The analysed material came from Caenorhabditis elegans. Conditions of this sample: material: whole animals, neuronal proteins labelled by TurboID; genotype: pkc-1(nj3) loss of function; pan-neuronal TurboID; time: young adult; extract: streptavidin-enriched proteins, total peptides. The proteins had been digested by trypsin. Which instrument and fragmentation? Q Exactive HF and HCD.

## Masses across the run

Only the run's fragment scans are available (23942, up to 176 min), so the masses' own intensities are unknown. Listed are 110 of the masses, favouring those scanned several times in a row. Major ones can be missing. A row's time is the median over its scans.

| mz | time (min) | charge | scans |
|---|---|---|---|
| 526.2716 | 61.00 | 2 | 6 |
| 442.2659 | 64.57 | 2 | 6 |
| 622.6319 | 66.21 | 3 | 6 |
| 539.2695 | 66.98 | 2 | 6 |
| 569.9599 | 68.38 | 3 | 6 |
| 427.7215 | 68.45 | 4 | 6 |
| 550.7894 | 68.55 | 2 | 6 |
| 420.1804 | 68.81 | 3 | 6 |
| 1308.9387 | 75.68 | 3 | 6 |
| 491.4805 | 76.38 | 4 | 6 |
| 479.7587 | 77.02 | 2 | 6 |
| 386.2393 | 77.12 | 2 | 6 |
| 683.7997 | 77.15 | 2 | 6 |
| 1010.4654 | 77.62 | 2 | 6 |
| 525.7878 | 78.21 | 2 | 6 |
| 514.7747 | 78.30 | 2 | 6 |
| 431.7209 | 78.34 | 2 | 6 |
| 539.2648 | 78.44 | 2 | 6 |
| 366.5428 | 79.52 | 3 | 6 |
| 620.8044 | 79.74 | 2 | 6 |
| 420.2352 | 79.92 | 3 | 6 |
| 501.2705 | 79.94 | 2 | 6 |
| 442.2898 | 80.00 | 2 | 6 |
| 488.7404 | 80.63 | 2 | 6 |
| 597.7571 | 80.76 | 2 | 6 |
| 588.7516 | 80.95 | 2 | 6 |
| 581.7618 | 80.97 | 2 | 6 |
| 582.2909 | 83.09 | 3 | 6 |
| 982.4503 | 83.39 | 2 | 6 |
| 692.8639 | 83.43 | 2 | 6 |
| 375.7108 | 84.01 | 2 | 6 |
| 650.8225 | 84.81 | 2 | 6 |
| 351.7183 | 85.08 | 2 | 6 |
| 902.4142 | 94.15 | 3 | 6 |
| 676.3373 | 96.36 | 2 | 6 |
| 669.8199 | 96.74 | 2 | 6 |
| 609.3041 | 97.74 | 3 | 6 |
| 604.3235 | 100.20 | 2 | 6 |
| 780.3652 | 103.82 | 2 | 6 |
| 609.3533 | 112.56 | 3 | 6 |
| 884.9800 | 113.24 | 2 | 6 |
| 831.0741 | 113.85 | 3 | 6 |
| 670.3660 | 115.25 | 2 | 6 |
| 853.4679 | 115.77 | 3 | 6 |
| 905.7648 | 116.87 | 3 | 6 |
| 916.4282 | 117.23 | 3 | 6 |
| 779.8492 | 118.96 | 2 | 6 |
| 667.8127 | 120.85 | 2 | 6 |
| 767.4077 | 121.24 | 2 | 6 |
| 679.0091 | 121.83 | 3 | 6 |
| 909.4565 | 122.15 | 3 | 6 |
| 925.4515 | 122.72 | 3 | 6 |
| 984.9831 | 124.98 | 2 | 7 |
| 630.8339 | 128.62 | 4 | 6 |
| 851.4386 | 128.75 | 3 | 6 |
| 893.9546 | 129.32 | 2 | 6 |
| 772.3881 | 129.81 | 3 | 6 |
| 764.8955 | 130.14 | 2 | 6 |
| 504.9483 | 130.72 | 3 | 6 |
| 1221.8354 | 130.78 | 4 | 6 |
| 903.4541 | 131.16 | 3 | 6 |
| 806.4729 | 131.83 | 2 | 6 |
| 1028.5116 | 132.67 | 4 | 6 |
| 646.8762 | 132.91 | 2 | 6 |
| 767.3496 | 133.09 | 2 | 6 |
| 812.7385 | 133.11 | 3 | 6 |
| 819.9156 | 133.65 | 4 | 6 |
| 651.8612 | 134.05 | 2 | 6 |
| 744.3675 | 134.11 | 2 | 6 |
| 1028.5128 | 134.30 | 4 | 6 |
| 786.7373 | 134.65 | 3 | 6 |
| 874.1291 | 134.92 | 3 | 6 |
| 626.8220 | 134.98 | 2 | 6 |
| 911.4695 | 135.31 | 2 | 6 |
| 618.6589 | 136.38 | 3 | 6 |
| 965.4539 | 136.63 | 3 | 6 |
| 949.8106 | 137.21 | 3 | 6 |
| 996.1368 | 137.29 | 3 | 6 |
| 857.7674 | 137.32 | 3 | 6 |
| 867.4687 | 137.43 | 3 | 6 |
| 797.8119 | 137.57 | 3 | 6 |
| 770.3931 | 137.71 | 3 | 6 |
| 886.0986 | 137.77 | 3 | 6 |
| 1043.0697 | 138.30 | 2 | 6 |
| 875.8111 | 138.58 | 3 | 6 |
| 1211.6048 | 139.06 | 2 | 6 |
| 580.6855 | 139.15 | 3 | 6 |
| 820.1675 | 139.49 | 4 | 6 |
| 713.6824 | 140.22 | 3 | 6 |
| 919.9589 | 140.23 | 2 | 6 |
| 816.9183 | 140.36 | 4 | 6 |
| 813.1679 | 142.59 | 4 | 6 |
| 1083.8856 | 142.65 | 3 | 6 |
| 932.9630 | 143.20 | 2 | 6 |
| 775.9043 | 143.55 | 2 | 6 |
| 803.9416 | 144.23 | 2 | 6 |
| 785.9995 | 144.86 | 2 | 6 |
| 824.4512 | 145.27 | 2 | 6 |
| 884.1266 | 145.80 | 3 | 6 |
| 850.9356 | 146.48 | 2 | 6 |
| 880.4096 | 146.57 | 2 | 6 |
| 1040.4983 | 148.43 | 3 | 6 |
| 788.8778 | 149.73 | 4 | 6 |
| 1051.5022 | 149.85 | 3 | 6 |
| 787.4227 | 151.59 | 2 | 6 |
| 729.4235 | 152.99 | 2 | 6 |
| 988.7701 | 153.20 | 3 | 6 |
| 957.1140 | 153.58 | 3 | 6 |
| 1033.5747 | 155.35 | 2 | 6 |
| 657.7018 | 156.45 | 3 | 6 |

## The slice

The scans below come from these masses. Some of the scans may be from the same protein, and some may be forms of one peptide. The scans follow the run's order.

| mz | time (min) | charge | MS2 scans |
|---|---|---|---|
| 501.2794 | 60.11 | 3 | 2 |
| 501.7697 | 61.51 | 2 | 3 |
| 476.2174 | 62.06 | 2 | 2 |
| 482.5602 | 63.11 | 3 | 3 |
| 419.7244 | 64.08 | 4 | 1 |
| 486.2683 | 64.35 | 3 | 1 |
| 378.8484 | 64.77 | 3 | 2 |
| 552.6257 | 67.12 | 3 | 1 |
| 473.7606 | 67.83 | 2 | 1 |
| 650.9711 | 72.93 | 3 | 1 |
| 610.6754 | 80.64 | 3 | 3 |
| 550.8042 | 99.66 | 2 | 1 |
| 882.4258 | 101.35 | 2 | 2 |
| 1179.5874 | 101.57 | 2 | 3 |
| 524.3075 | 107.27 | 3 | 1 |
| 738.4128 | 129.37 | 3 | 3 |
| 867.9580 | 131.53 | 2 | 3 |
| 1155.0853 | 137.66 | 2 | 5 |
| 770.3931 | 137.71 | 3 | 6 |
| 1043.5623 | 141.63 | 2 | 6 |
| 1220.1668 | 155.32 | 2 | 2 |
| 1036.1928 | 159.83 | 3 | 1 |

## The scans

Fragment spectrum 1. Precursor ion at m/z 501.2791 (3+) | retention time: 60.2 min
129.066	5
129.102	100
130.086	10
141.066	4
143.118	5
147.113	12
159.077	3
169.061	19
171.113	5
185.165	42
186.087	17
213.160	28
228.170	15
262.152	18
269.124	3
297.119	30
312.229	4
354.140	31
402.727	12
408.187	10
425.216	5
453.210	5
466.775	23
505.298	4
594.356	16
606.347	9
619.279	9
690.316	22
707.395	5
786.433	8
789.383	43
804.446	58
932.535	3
Candidates:
1. EGQGVVKPTTGTTVK - 99%
From: peptidylprolyl isomerase (fkb-6, O45418)
Fragment ions:
129.066	5	?
129.102	100	y1-18
130.086	10	y1-17
141.066	4	?
143.118	5	?
147.113	12	y1
159.077	3	a2
169.061	19	b2-18
171.113	5	?
185.165	42	?
186.087	17	GQ internal
213.160	28	?
228.170	15	y2-18
262.152	18	?
269.124	3	?
297.119	30	b3-18
312.229	4	?
354.140	31	b4-18
402.727	12	y8^2
408.187	10	?
425.216	5	?
453.210	5	b5-18
466.775	23	y9^2
505.298	4	y5
594.356	16	y12^2
606.347	9	y6
619.279	9	?
690.316	22	?
707.395	5	y7
786.433	8	y8-18
789.383	43	?
804.446	58	y8
932.535	3	y9

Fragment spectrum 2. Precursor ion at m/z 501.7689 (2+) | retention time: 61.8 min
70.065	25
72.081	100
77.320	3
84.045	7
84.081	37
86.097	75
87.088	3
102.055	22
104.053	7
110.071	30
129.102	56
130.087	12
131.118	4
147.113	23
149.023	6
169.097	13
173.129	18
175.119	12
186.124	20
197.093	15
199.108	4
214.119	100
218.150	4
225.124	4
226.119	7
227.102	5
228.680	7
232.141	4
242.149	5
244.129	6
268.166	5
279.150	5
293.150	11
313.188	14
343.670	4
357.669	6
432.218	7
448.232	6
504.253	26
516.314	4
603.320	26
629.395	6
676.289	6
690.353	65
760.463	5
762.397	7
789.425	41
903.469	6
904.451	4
Candidates:
1. VNVSVNSGAR - 99%
From: Acetyl-CoA carboxylase (pod-2, H2L0M0)
Fragment ions:
70.065	25	?
72.081	100	imm. V
77.320	3	?
84.045	7	?
84.081	37	?
86.097	75	?
87.088	3	?
102.055	22	?
104.053	7	?
110.071	30	?
129.102	56	?
130.087	12	?
131.118	4	?
147.113	23	?
149.023	6	?
169.097	13	?
173.129	18	?
175.119	12	y1
186.124	20	a2
197.093	15	b2-17
199.108	4	?
214.119	100	b2
218.150	4	?
225.124	4	?
226.119	7	?
227.102	5	?
228.680	7	?
232.141	4	?
242.149	5	?
244.129	6	?
268.166	5	?
279.150	5	?
293.150	11	?
313.188	14	b3
343.670	4	?
357.669	6	?
432.218	7	?
448.232	6	?
504.253	26	y5
516.314	4	?
603.320	26	y6
629.395	6	?
676.289	6	?
690.353	65	y7
760.463	5	?
762.397	7	?
789.425	41	y8
903.469	6	y9
904.451	4	?

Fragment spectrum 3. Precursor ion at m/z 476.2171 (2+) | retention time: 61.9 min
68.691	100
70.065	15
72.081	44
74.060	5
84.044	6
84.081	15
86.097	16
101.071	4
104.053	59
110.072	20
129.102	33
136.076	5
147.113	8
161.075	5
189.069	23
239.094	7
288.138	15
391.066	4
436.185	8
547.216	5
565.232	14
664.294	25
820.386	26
Candidates:
1. MGVVEC(+57.02)EK - 99%
From: Peptidase M24 domain-containing protein (CELE_W08E12.7, Q9N5B3)
Fragment ions:
68.691	100	?
70.065	15	?
72.081	44	imm. V
74.060	5	?
84.044	6	imm. E-18
84.081	15	imm. K-17
86.097	16	?
101.071	4	?
104.053	59	imm. M
110.072	20	?
129.102	33	y1-18
136.076	5	?
147.113	8	y1
161.075	5	a2
189.069	23	b2
239.094	7	?
288.138	15	b3
391.066	4	?
436.185	8	y3
547.216	5	y4-18
565.232	14	y4
664.294	25	y5
820.386	26	y7

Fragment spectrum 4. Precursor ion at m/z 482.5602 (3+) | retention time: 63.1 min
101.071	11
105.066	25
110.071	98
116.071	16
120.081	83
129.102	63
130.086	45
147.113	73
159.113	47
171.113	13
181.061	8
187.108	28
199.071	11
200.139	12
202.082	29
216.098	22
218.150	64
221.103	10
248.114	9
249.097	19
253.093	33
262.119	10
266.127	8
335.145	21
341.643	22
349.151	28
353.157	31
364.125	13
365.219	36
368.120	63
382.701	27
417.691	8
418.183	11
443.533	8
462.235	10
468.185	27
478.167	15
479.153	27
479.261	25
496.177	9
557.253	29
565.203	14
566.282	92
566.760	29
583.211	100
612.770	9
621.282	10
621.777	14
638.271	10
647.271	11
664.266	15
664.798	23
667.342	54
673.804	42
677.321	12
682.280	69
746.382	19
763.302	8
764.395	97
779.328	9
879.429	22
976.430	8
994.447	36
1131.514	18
Candidates:
1. VSQHDDPTSNFAK - 99%
From: Acetyl-CoA carboxylase (pod-2, H2L0M0)
Fragment ions:
101.071	11	imm. Q
105.066	25	?
110.071	98	imm. H
116.071	16	?
120.081	83	imm. F
129.102	63	y1-18
130.086	45	y1-17
147.113	73	y1
159.113	47	a2
171.113	13	?
181.061	8	?
187.108	28	b2
199.071	11	?
200.139	12	y2-18
202.082	29	SN internal
216.098	22	SQ internal
218.150	64	y2
221.103	10	?
248.114	9	?
249.097	19	?
253.093	33	HD internal
262.119	10	NF internal
266.127	8	QH internal
335.145	21	SQH-18 internal
341.643	22	b6^2
349.151	28	SNF internal
353.157	31	SQH internal
364.125	13	?
365.219	36	y3
368.120	63	HDD internal
382.701	27	y7^2
417.691	8	?
418.183	11	?
443.533	8	?
462.235	10	y4-17
468.185	27	SQHD internal
478.167	15	?
479.153	27	?
479.261	25	y4
496.177	9	QHDD internal
557.253	29	y10-18^2
565.203	14	?
566.282	92	?
566.760	29	?
583.211	100	?
612.770	9	?
621.282	10	y11-18^2
621.777	14	y11-17^2
638.271	10	?
647.271	11	?
664.266	15	b6-18
664.798	23	y12-18^2
667.342	54	y6
673.804	42	y12^2
677.321	12	?
682.280	69	b6
746.382	19	y7-18
763.302	8	?
764.395	97	y7
779.328	9	b7
879.429	22	y8
976.430	8	y9-18
994.447	36	y9
1131.514	18	y10

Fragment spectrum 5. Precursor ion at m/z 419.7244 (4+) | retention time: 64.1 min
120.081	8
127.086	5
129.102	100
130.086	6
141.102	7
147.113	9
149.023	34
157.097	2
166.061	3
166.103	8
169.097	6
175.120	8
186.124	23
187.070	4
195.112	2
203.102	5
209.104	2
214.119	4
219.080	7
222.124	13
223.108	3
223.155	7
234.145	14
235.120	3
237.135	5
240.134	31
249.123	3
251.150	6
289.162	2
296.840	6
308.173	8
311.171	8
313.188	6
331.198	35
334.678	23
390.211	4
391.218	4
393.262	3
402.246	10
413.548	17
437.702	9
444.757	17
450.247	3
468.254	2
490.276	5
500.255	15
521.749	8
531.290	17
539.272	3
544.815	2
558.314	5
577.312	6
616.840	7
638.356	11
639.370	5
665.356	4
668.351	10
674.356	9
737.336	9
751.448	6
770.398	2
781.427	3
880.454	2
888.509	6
Candidates:
1. EKAN(+0.98)GSTVHIGIHPSK - 90%
From: Large ribosomal subunit protein uL24 (rpl-26, Q19869)
Fragment ions:
120.081	8	?
127.086	5	?
129.102	100	y1-18
130.086	6	y1-17
141.102	7	?
147.113	9	y1
149.023	34	?
157.097	2	y3-18^2
166.061	3	?
166.103	8	y3^2
169.097	6	?
175.120	8	?
186.124	23	?
187.070	4	?
195.112	2	?
203.102	5	?
209.104	2	?
214.119	4	?
219.080	7	?
222.124	13	?
223.108	3	?
223.155	7	?
234.145	14	y2
235.120	3	?
237.135	5	?
240.134	31	b2-18
249.123	3	?
251.150	6	y7^3
289.162	2	?
296.840	6	y8^3
308.173	8	HIG internal
311.171	8	b3-18
313.188	6	y3-18
331.198	35	y3
334.678	23	?
390.211	4	?
391.218	4	?
393.262	3	?
402.246	10	?
413.548	17	?
437.702	9	?
444.757	17	y8^2
450.247	3	y4-18
468.254	2	y4
490.276	5	?
500.255	15	?
521.749	8	?
531.290	17	?
539.272	3	b11-18^2
544.815	2	y10^2
558.314	5	?
577.312	6	?
616.840	7	y12^2
638.356	11	y6
639.370	5	?
665.356	4	y13-18^2
668.351	10	?
674.356	9	y13^2
737.336	9	?
751.448	6	y7
770.398	2	?
781.427	3	?
880.454	2	?
888.509	6	y8

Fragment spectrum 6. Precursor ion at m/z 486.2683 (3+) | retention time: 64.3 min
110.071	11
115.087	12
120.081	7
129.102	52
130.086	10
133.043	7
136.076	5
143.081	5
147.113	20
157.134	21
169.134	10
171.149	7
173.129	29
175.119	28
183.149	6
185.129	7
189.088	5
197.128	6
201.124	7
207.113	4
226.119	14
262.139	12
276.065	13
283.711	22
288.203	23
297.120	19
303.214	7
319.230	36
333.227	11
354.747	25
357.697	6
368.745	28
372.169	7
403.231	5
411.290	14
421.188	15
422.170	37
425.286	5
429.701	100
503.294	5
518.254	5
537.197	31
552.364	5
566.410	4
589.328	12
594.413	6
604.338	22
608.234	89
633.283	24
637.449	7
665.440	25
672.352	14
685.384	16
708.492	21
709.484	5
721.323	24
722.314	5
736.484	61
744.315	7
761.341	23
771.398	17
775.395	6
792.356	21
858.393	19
Candidates:
1. LKRPVAAIADC(+57.02)DK - 99%
From: STI1 domain-containing protein (hip-1, G5EE04)
Fragment ions:
110.071	11	?
115.087	12	?
120.081	7	?
129.102	52	y1-18
130.086	10	y1-17
133.043	7	imm. C(cam)
136.076	5	?
143.081	5	?
147.113	20	y1
157.134	21	?
169.134	10	?
171.149	7	?
173.129	29	?
175.119	28	?
183.149	6	?
185.129	7	?
189.088	5	?
197.128	6	?
201.124	7	?
207.113	4	?
226.119	14	?
262.139	12	y2
276.065	13	?
283.711	22	?
288.203	23	?
297.120	19	?
303.214	7	?
319.230	36	?
333.227	11	b6^2
354.747	25	?
357.697	6	?
368.745	28	b7^2
372.169	7	?
403.231	5	?
411.290	14	?
421.188	15	?
422.170	37	y3
425.286	5	b8^2
429.701	100	?
503.294	5	?
518.254	5	?
537.197	31	y4
552.364	5	?
566.410	4	a5
589.328	12	b11-18^2
594.413	6	b5
604.338	22	?
608.234	89	y5
633.283	24	?
637.449	7	a6
665.440	25	b6
672.352	14	y12^2
685.384	16	?
708.492	21	a7
709.484	5	?
721.323	24	y6
722.314	5	?
736.484	61	b7
744.315	7	?
761.341	23	?
771.398	17	?
775.395	6	?
792.356	21	y7
858.393	19	?

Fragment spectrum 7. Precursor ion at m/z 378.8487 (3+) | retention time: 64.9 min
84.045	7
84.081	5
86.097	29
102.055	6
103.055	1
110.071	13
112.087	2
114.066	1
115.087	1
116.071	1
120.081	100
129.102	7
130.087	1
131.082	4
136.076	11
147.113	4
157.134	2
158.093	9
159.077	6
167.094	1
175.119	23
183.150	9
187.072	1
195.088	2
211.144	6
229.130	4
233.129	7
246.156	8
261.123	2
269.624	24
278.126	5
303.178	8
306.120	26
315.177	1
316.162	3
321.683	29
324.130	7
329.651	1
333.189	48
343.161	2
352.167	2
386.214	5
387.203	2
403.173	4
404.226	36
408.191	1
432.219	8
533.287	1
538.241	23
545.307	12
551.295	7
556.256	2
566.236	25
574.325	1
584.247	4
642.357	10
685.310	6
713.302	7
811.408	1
Candidates:
1. EGHPYFASAR - 99%
From: Probable methylcrotonoyl-CoA carboxylase beta chain, mitochondrial (mccc-2, P34385)
Fragment ions:
84.045	7	imm. E-18
84.081	5	?
86.097	29	?
102.055	6	a1
103.055	1	?
110.071	13	imm. H
112.087	2	imm. R-17
114.066	1	?
115.087	1	?
116.071	1	?
120.081	100	imm. F
129.102	7	?
130.087	1	?
131.082	4	?
136.076	11	imm. Y
147.113	4	?
157.134	2	?
158.093	9	y1-17
159.077	6	a2
167.094	1	GH-28 internal
175.119	23	y1
183.150	9	?
187.072	1	b2
195.088	2	GH internal
211.144	6	?
229.130	4	y2-17
233.129	7	PY-28 internal
246.156	8	y2
261.123	2	PY internal
269.624	24	?
278.126	5	?
303.178	8	?
306.120	26	b3-18
315.177	1	y3-18
316.162	3	y3-17
321.683	29	?
324.130	7	b3
329.651	1	?
333.189	48	y3
343.161	2	?
352.167	2	?
386.214	5	y4-18
387.203	2	y4-17
403.173	4	b4-18
404.226	36	y4
408.191	1	PYF internal
432.219	8	?
533.287	1	y5-18
538.241	23	?
545.307	12	?
551.295	7	y5
556.256	2	a5
566.236	25	b5-18
574.325	1	?
584.247	4	b5
642.357	10	?
685.310	6	?
713.302	7	b6-18
811.408	1	y7

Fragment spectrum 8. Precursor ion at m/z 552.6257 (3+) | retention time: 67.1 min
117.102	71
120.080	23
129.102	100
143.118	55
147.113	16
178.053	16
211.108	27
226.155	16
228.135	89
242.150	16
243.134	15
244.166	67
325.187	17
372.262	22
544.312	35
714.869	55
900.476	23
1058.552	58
Candidates:
1. VQAGIESAEQVGDKPK - 90%
From: MAP kinase-activating death domain protein (aex-3, O02626)
Fragment ions:
117.102	71	?
120.080	23	?
129.102	100	y1-18
143.118	55	?
147.113	16	y1
178.053	16	?
211.108	27	b2-17
226.155	16	y2-18
228.135	89	b2
242.150	16	AGI internal
243.134	15	IE internal
244.166	67	y2
325.187	17	?
372.262	22	y3
544.312	35	y5
714.869	55	y14^2
900.476	23	y8
1058.552	58	y10

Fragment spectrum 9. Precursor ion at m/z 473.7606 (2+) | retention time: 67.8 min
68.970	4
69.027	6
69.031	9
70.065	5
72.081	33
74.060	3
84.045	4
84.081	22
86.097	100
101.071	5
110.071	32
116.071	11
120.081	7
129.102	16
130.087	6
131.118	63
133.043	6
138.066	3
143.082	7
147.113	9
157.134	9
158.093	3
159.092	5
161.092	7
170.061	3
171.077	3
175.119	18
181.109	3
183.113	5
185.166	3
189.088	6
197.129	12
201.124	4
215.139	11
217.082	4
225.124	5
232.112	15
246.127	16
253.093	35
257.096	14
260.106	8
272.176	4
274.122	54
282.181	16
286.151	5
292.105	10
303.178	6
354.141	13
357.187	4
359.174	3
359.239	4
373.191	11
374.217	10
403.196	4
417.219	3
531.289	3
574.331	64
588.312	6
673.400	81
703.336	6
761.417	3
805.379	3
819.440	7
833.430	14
Candidates:
1. LC(+57.02)VVTAGAR - 99%
From: L-lactate dehydrogenase (ldh-1, Q27888)
Fragment ions:
68.970	4	?
69.027	6	?
69.031	9	?
70.065	5	?
72.081	33	imm. V
74.060	3	imm. T
84.045	4	?
84.081	22	?
86.097	100	imm. L/I
101.071	5	?
110.071	32	?
116.071	11	?
120.081	7	?
129.102	16	?
130.087	6	?
131.118	63	?
133.043	6	imm. C(cam)
138.066	3	?
143.082	7	?
147.113	9	?
157.134	9	?
158.093	3	y1-17
159.092	5	?
161.092	7	?
170.061	3	?
171.077	3	?
175.119	18	y1
181.109	3	?
183.113	5	VT-18 internal
185.166	3	?
189.088	6	?
197.129	12	?
201.124	4	VT internal
215.139	11	?
217.082	4	?
225.124	5	?
232.112	15	C(+57.02)V-28 internal
246.127	16	a2
253.093	35	?
257.096	14	?
260.106	8	C(+57.02)V internal
272.176	4	?
274.122	54	b2
282.181	16	?
286.151	5	y3-17
292.105	10	?
303.178	6	y3
354.141	13	?
357.187	4	y4-17
359.174	3	C(+57.02)VV internal
359.239	4	?
373.191	11	b3
374.217	10	y4
403.196	4	?
417.219	3	y8^2
531.289	3	?
574.331	64	y6
588.312	6	?
673.400	81	y7
703.336	6	?
761.417	3	?
805.379	3	?
819.440	7	?
833.430	14	y8

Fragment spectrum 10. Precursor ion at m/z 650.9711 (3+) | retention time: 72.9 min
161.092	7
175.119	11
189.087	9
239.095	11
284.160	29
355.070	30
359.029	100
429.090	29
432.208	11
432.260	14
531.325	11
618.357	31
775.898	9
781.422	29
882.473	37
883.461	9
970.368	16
Candidates:
1. VHNEC(+57.02)SENVTYSVAVSR - 90%
From: Rap-GAP domain-containing protein (sipa-1, H2L2C2)
Fragment ions:
161.092	7	?
175.119	11	y1
189.087	9	?
239.095	11	?
284.160	29	?
355.070	30	?
359.029	100	?
429.090	29	?
432.208	11	?
432.260	14	y4
531.325	11	y5
618.357	31	y6
775.898	9	?
781.422	29	y7
882.473	37	y8
883.461	9	?
970.368	16	b8

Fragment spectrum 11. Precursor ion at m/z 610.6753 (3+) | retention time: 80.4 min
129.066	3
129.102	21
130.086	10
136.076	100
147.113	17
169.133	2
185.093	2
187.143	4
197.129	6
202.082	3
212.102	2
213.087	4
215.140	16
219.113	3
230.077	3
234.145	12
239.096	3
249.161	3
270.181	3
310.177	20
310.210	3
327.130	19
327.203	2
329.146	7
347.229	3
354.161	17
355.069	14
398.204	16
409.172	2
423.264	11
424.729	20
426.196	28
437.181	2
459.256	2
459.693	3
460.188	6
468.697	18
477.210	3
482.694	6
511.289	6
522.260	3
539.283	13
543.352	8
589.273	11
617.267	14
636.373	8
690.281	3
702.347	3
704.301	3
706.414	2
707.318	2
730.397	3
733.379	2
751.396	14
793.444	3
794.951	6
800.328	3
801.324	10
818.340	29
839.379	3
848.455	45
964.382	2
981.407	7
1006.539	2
Candidates:
1. LEKDRLPANSYPVLSK - 90%
From: Acetyl-CoA carboxylase (pod-2, H2L0M0)
Fragment ions:
129.066	3	?
129.102	21	y1-18
130.086	10	y1-17
136.076	100	imm. Y
147.113	17	y1
169.133	2	?
185.093	2	?
187.143	4	?
197.129	6	?
202.082	3	?
212.102	2	?
213.087	4	?
215.140	16	a2
219.113	3	?
230.077	3	?
234.145	12	y2
239.096	3	?
249.161	3	?
270.181	3	?
310.177	20	?
310.210	3	PVL internal
327.130	19	?
327.203	2	?
329.146	7	?
347.229	3	y3
354.161	17	?
355.069	14	?
398.204	16	?
409.172	2	?
423.264	11	?
424.729	20	?
426.196	28	?
437.181	2	?
459.256	2	?
459.693	3	?
460.188	6	?
468.697	18	?
477.210	3	?
482.694	6	?
511.289	6	?
522.260	3	?
539.283	13	?
543.352	8	y5
589.273	11	?
617.267	14	?
636.373	8	?
690.281	3	?
702.347	3	?
704.301	3	?
706.414	2	y6
707.318	2	?
730.397	3	y13^2
733.379	2	?
751.396	14	?
793.444	3	y7
794.951	6	?
800.328	3	?
801.324	10	?
818.340	29	?
839.379	3	?
848.455	45	?
964.382	2	?
981.407	7	?
1006.539	2	?

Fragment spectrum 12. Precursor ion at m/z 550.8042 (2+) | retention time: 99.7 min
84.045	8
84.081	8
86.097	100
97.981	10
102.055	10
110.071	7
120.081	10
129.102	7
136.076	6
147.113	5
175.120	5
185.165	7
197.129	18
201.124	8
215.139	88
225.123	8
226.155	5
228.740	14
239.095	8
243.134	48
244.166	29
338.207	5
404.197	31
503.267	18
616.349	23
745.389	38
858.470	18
Candidates:
1. ELLEIVC(+57.02)PK - 99%
From: Rap-GAP domain-containing protein (sipa-1, H2L2C2)
Fragment ions:
84.045	8	imm. E-18
84.081	8	imm. K-17
86.097	100	imm. L/I
97.981	10	?
102.055	10	a1
110.071	7	?
120.081	10	?
129.102	7	y1-18
136.076	6	?
147.113	5	y1
175.120	5	?
185.165	7	?
197.129	18	?
201.124	8	?
215.139	88	a2
225.123	8	b2-18
226.155	5	y2-18
228.740	14	?
239.095	8	?
243.134	48	b2
244.166	29	y2
338.207	5	b3-18
404.197	31	y3
503.267	18	y4
616.349	23	y5
745.389	38	y6
858.470	18	y7

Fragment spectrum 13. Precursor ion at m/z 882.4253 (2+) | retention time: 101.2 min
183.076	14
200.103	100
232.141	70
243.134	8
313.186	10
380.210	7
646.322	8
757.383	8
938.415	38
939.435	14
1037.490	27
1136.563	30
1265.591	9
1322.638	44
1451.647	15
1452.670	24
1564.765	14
Candidates:
1. AQIEGEVVYEELGN(+0.98)GR - 99%
From: Acetyl-CoA carboxylase (pod-2, H2L0M0)
Fragment ions:
183.076	14	b2-17
200.103	100	b2
232.141	70	y2
243.134	8	IE internal
313.186	10	b3
380.210	7	?
646.322	8	y6
757.383	8	?
938.415	38	y8
939.435	14	?
1037.490	27	y9
1136.563	30	y10
1265.591	9	y11
1322.638	44	y12
1451.647	15	y13
1452.670	24	?
1564.765	14	y14

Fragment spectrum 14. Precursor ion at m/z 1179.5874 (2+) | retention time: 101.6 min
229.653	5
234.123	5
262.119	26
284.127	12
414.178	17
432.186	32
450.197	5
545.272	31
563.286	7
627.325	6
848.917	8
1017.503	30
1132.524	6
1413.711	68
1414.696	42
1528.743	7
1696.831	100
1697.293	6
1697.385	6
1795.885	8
Candidates:
1. NFSTIVPADPAIDGSQVQNTQR - 90%
From: Acetyl-CoA carboxylase (pod-2, H2L0M0)
Fragment ions:
229.653	5	?
234.123	5	a2
262.119	26	b2
284.127	12	?
414.178	17	?
432.186	32	b4-18
450.197	5	b4
545.272	31	b5-18
563.286	7	b5
627.325	6	?
848.917	8	y16^2
1017.503	30	y9
1132.524	6	y10
1413.711	68	y13
1414.696	42	?
1528.743	7	y14
1696.831	100	y16
1697.293	6	?
1697.385	6	?
1795.885	8	y17

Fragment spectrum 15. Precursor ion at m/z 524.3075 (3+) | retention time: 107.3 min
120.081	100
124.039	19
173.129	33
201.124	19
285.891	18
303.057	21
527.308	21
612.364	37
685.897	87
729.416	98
Candidates:
1. ISFGILRPSIQSPR - 90%
From: Rap-GAP domain-containing protein (sipa-1, H2L2C2)
Fragment ions:
120.081	100	imm. F
124.039	19	?
173.129	33	a2
201.124	19	b2
285.891	18	?
303.057	21	?
527.308	21	y9^2
612.364	37	y11^2
685.897	87	y12^2
729.416	98	y13^2

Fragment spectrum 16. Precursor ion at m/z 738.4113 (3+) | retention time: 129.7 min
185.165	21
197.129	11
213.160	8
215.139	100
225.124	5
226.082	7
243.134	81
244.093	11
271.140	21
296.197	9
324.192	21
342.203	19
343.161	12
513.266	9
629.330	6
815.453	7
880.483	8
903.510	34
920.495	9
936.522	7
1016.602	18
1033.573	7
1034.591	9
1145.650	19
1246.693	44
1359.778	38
Candidates:
1. ELVLENGVLTEISDAEILKK - 90%
From: Acetyl-CoA carboxylase (pod-2, H2L0M0)
Fragment ions:
185.165	21	LV-28 internal
197.129	11	?
213.160	8	LV internal
215.139	100	a2
225.124	5	b2-18
226.082	7	EN-18 internal
243.134	81	b2
244.093	11	EN internal
271.140	21	NGV internal
296.197	9	?
324.192	21	b3-18
342.203	19	b3
343.161	12	?
513.266	9	?
629.330	6	?
815.453	7	y15^2
880.483	8	?
903.510	34	y8
920.495	9	?
936.522	7	y17^2
1016.602	18	y9
1033.573	7	?
1034.591	9	?
1145.650	19	y10
1246.693	44	y11
1359.778	38	y12

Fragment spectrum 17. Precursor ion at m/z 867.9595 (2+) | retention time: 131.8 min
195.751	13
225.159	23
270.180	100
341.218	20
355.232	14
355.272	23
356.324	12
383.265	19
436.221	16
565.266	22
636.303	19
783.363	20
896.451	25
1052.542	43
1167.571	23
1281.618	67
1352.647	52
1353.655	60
Candidates:
1. VGILANN(+0.98)GVLFAESAMK - 99%
From: Probable methylcrotonoyl-CoA carboxylase beta chain, mitochondrial (mccc-2, P34385)
Fragment ions:
195.751	13	?
225.159	23	?
270.180	100	b3
341.218	20	?
355.232	14	GILA internal
355.272	23	a4
356.324	12	?
383.265	19	b4
436.221	16	y4
565.266	22	y5
636.303	19	y6
783.363	20	y7
896.451	25	y8
1052.542	43	y10
1167.571	23	y11
1281.618	67	y12
1352.647	52	y13
1353.655	60	y13 iso1

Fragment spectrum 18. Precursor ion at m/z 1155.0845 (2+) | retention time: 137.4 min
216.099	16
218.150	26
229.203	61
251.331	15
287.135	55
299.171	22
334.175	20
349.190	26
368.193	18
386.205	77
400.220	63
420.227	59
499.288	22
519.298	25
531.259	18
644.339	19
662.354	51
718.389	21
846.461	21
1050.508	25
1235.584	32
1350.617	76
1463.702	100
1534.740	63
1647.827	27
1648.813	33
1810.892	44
Candidates:
1. ISQAVYLALDNAC(+57.02)TAAQVAMAK - 99%
From: Acetyl-CoA carboxylase (pod-2, H2L0M0)
Fragment ions:
216.099	16	SQ internal
218.150	26	y2
229.203	61	?
251.331	15	?
287.135	55	SQA internal
299.171	22	QAV internal
334.175	20	AVY internal
349.190	26	y3
368.193	18	?
386.205	77	SQAV internal
400.220	63	b4
420.227	59	y4
499.288	22	b5
519.298	25	y5
531.259	18	?
644.339	19	b6-18
662.354	51	b6
718.389	21	y7
846.461	21	b8
1050.508	25	y10
1235.584	32	y12
1350.617	76	y13
1463.702	100	y14
1534.740	63	y15
1647.827	27	y16
1648.813	33	?
1810.892	44	y17

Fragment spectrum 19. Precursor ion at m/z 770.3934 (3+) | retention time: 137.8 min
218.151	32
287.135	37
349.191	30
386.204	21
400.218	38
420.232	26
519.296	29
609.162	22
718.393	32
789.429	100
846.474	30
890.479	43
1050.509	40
Same neutral mass as scan 18, at another charge and at about the same time. The peaks in common include scan 18's b4, b8, y2, y3, y4, y5, y7 and y10.
Candidates:
1. ISQAVYLALDNAC(+57.02)TAAQVAMAK - 90%
From: Acetyl-CoA carboxylase (pod-2, H2L0M0)
Fragment ions:
218.151	32	y2
287.135	37	SQA internal
349.191	30	y3
386.204	21	SQAV internal
400.218	38	b4
420.232	26	y4
519.296	29	y5
609.162	22	?
718.393	32	y7
789.429	100	y8
846.474	30	b8
890.479	43	y9
1050.509	40	y10

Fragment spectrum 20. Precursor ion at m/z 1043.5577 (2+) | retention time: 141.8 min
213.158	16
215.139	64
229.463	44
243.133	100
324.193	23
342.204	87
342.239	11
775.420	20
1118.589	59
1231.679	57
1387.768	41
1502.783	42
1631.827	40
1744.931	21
Candidates:
1. ELVLEN(+0.98)GVLTEISDAEILK - 90%
From: Acetyl-CoA carboxylase (pod-2, H2L0M0)
Fragment ions:
213.158	16	LV internal
215.139	64	a2
229.463	44	?
243.133	100	b2
324.193	23	b3-18
342.204	87	b3
342.239	11	?
775.420	20	y7
1118.589	59	y10
1231.679	57	y11
1387.768	41	y13
1502.783	42	y14
1631.827	40	y15
1744.931	21	y16

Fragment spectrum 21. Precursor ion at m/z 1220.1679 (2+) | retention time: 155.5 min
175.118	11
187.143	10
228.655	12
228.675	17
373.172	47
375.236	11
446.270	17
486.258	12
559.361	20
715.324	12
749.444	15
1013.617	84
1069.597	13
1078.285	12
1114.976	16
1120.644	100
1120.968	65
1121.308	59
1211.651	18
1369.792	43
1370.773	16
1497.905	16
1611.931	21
Candidates:
1. TAEAINDLNKENLPLMIIASLR - 99%
From: Acetyl-CoA carboxylase (pod-2, H2L0M0)
Fragment ions:
175.118	11	y1
187.143	10	?
228.655	12	?
228.675	17	?
373.172	47	b4
375.236	11	y3
446.270	17	y4
486.258	12	b5
559.361	20	y5
715.324	12	b7
749.444	15	y13^2
1013.617	84	y9
1069.597	13	y19^2
1078.285	12	?
1114.976	16	?
1120.644	100	?
1120.968	65	?
1121.308	59	?
1211.651	18	precursor-17^2
1369.792	43	y12
1370.773	16	?
1497.905	16	y13
1611.931	21	y14

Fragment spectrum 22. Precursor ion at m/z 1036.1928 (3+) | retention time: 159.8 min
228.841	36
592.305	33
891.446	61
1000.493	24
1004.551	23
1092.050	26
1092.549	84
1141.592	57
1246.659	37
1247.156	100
Candidates:
1. AGLDGSNPLVIASNDLAELDHIAIDTTNTR - 60%
2. something else - 40%
From: Low-density lipoprotein receptor-related protein (lrp-1, Q04833), if the peptide is right
Fragment ions:
228.841	36	?
592.305	33	y5
891.446	61	y8
1000.493	24	?
1004.551	23	y9
1092.050	26	y20^2
1092.549	84	?
1141.592	57	y10
1246.659	37	y23^2
1247.156	100	y23^2 iso1

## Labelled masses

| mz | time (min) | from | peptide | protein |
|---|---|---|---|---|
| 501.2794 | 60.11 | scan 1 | EGQGVVKPTTGTTVK | fkb-6 |
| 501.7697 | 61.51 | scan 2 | VNVSVNSGAR | pod-2 |
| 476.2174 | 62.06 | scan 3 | MGVVEC(+57.02)EK | Peptidase M24 domain-containing protein (Q9N5B3) |
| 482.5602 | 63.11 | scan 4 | VSQHDDPTSNFAK | pod-2 |
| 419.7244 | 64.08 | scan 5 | EKAN(+0.98)GSTVHIGIHPSK | rpl-26 |
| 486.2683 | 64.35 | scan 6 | LKRPVAAIADC(+57.02)DK | hip-1 |
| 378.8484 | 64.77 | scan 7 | EGHPYFASAR | mccc-2 |
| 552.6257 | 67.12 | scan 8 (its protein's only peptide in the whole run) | VQAGIESAEQVGDKPK | aex-3 (rests on one peptide) |
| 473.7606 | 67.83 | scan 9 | LC(+57.02)VVTAGAR | ldh-1 |
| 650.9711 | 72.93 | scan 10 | VHNEC(+57.02)SENVTYSVAVSR | sipa-1 |
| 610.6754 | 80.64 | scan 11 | LEKDRLPANSYPVLSK | pod-2 |
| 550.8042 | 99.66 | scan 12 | ELLEIVC(+57.02)PK | sipa-1 |
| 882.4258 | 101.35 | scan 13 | AQIEGEVVYEELGN(+0.98)GR | pod-2 |
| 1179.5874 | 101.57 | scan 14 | NFSTIVPADPAIDGSQVQNTQR | pod-2 |
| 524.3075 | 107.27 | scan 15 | ISFGILRPSIQSPR | sipa-1 |
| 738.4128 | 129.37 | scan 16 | ELVLENGVLTEISDAEILKK | pod-2 |
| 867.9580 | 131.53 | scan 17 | VGILANN(+0.98)GVLFAESAMK | mccc-2 |
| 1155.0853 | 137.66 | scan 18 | ISQAVYLALDNAC(+57.02)TAAQVAMAK | pod-2 |
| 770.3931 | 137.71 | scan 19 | ISQAVYLALDNAC(+57.02)TAAQVAMAK | pod-2 |
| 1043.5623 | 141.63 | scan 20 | ELVLEN(+0.98)GVLTEISDAEILK | pod-2 |
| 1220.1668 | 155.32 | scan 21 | TAEAINDLNKENLPLMIIASLR | pod-2 |
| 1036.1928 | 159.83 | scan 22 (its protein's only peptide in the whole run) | AGLDGSNPLVIASNDLAELDHIAIDTTNTR (uncertain) | lrp-1, if the peptide is right (rests on one peptide) |

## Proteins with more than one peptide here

- Scans 2, 4, 11, 13, 14, 16, 18, 19, 20 and 21: 9 peptides of Acetyl-CoA carboxylase (pod-2, H2L0M0). These scans cover residues 1262-1277, 1283-1295, 1316-1337, 1499-1518, 1584-1593, 1629-1644, 1856-1877 and 1890-1911 of its 2165 residues.
- Scans 7 and 17: 2 peptides of Probable methylcrotonoyl-CoA carboxylase beta chain, mitochondrial (mccc-2, P34385). These scans cover residues 412-428 and 561-570 of its 608 residues.
- Scans 10, 12 and 15: 3 peptides of Rap-GAP domain-containing protein (sipa-1, H2L2C2). These scans cover residues 336-358 and 505-521 of its 997 residues.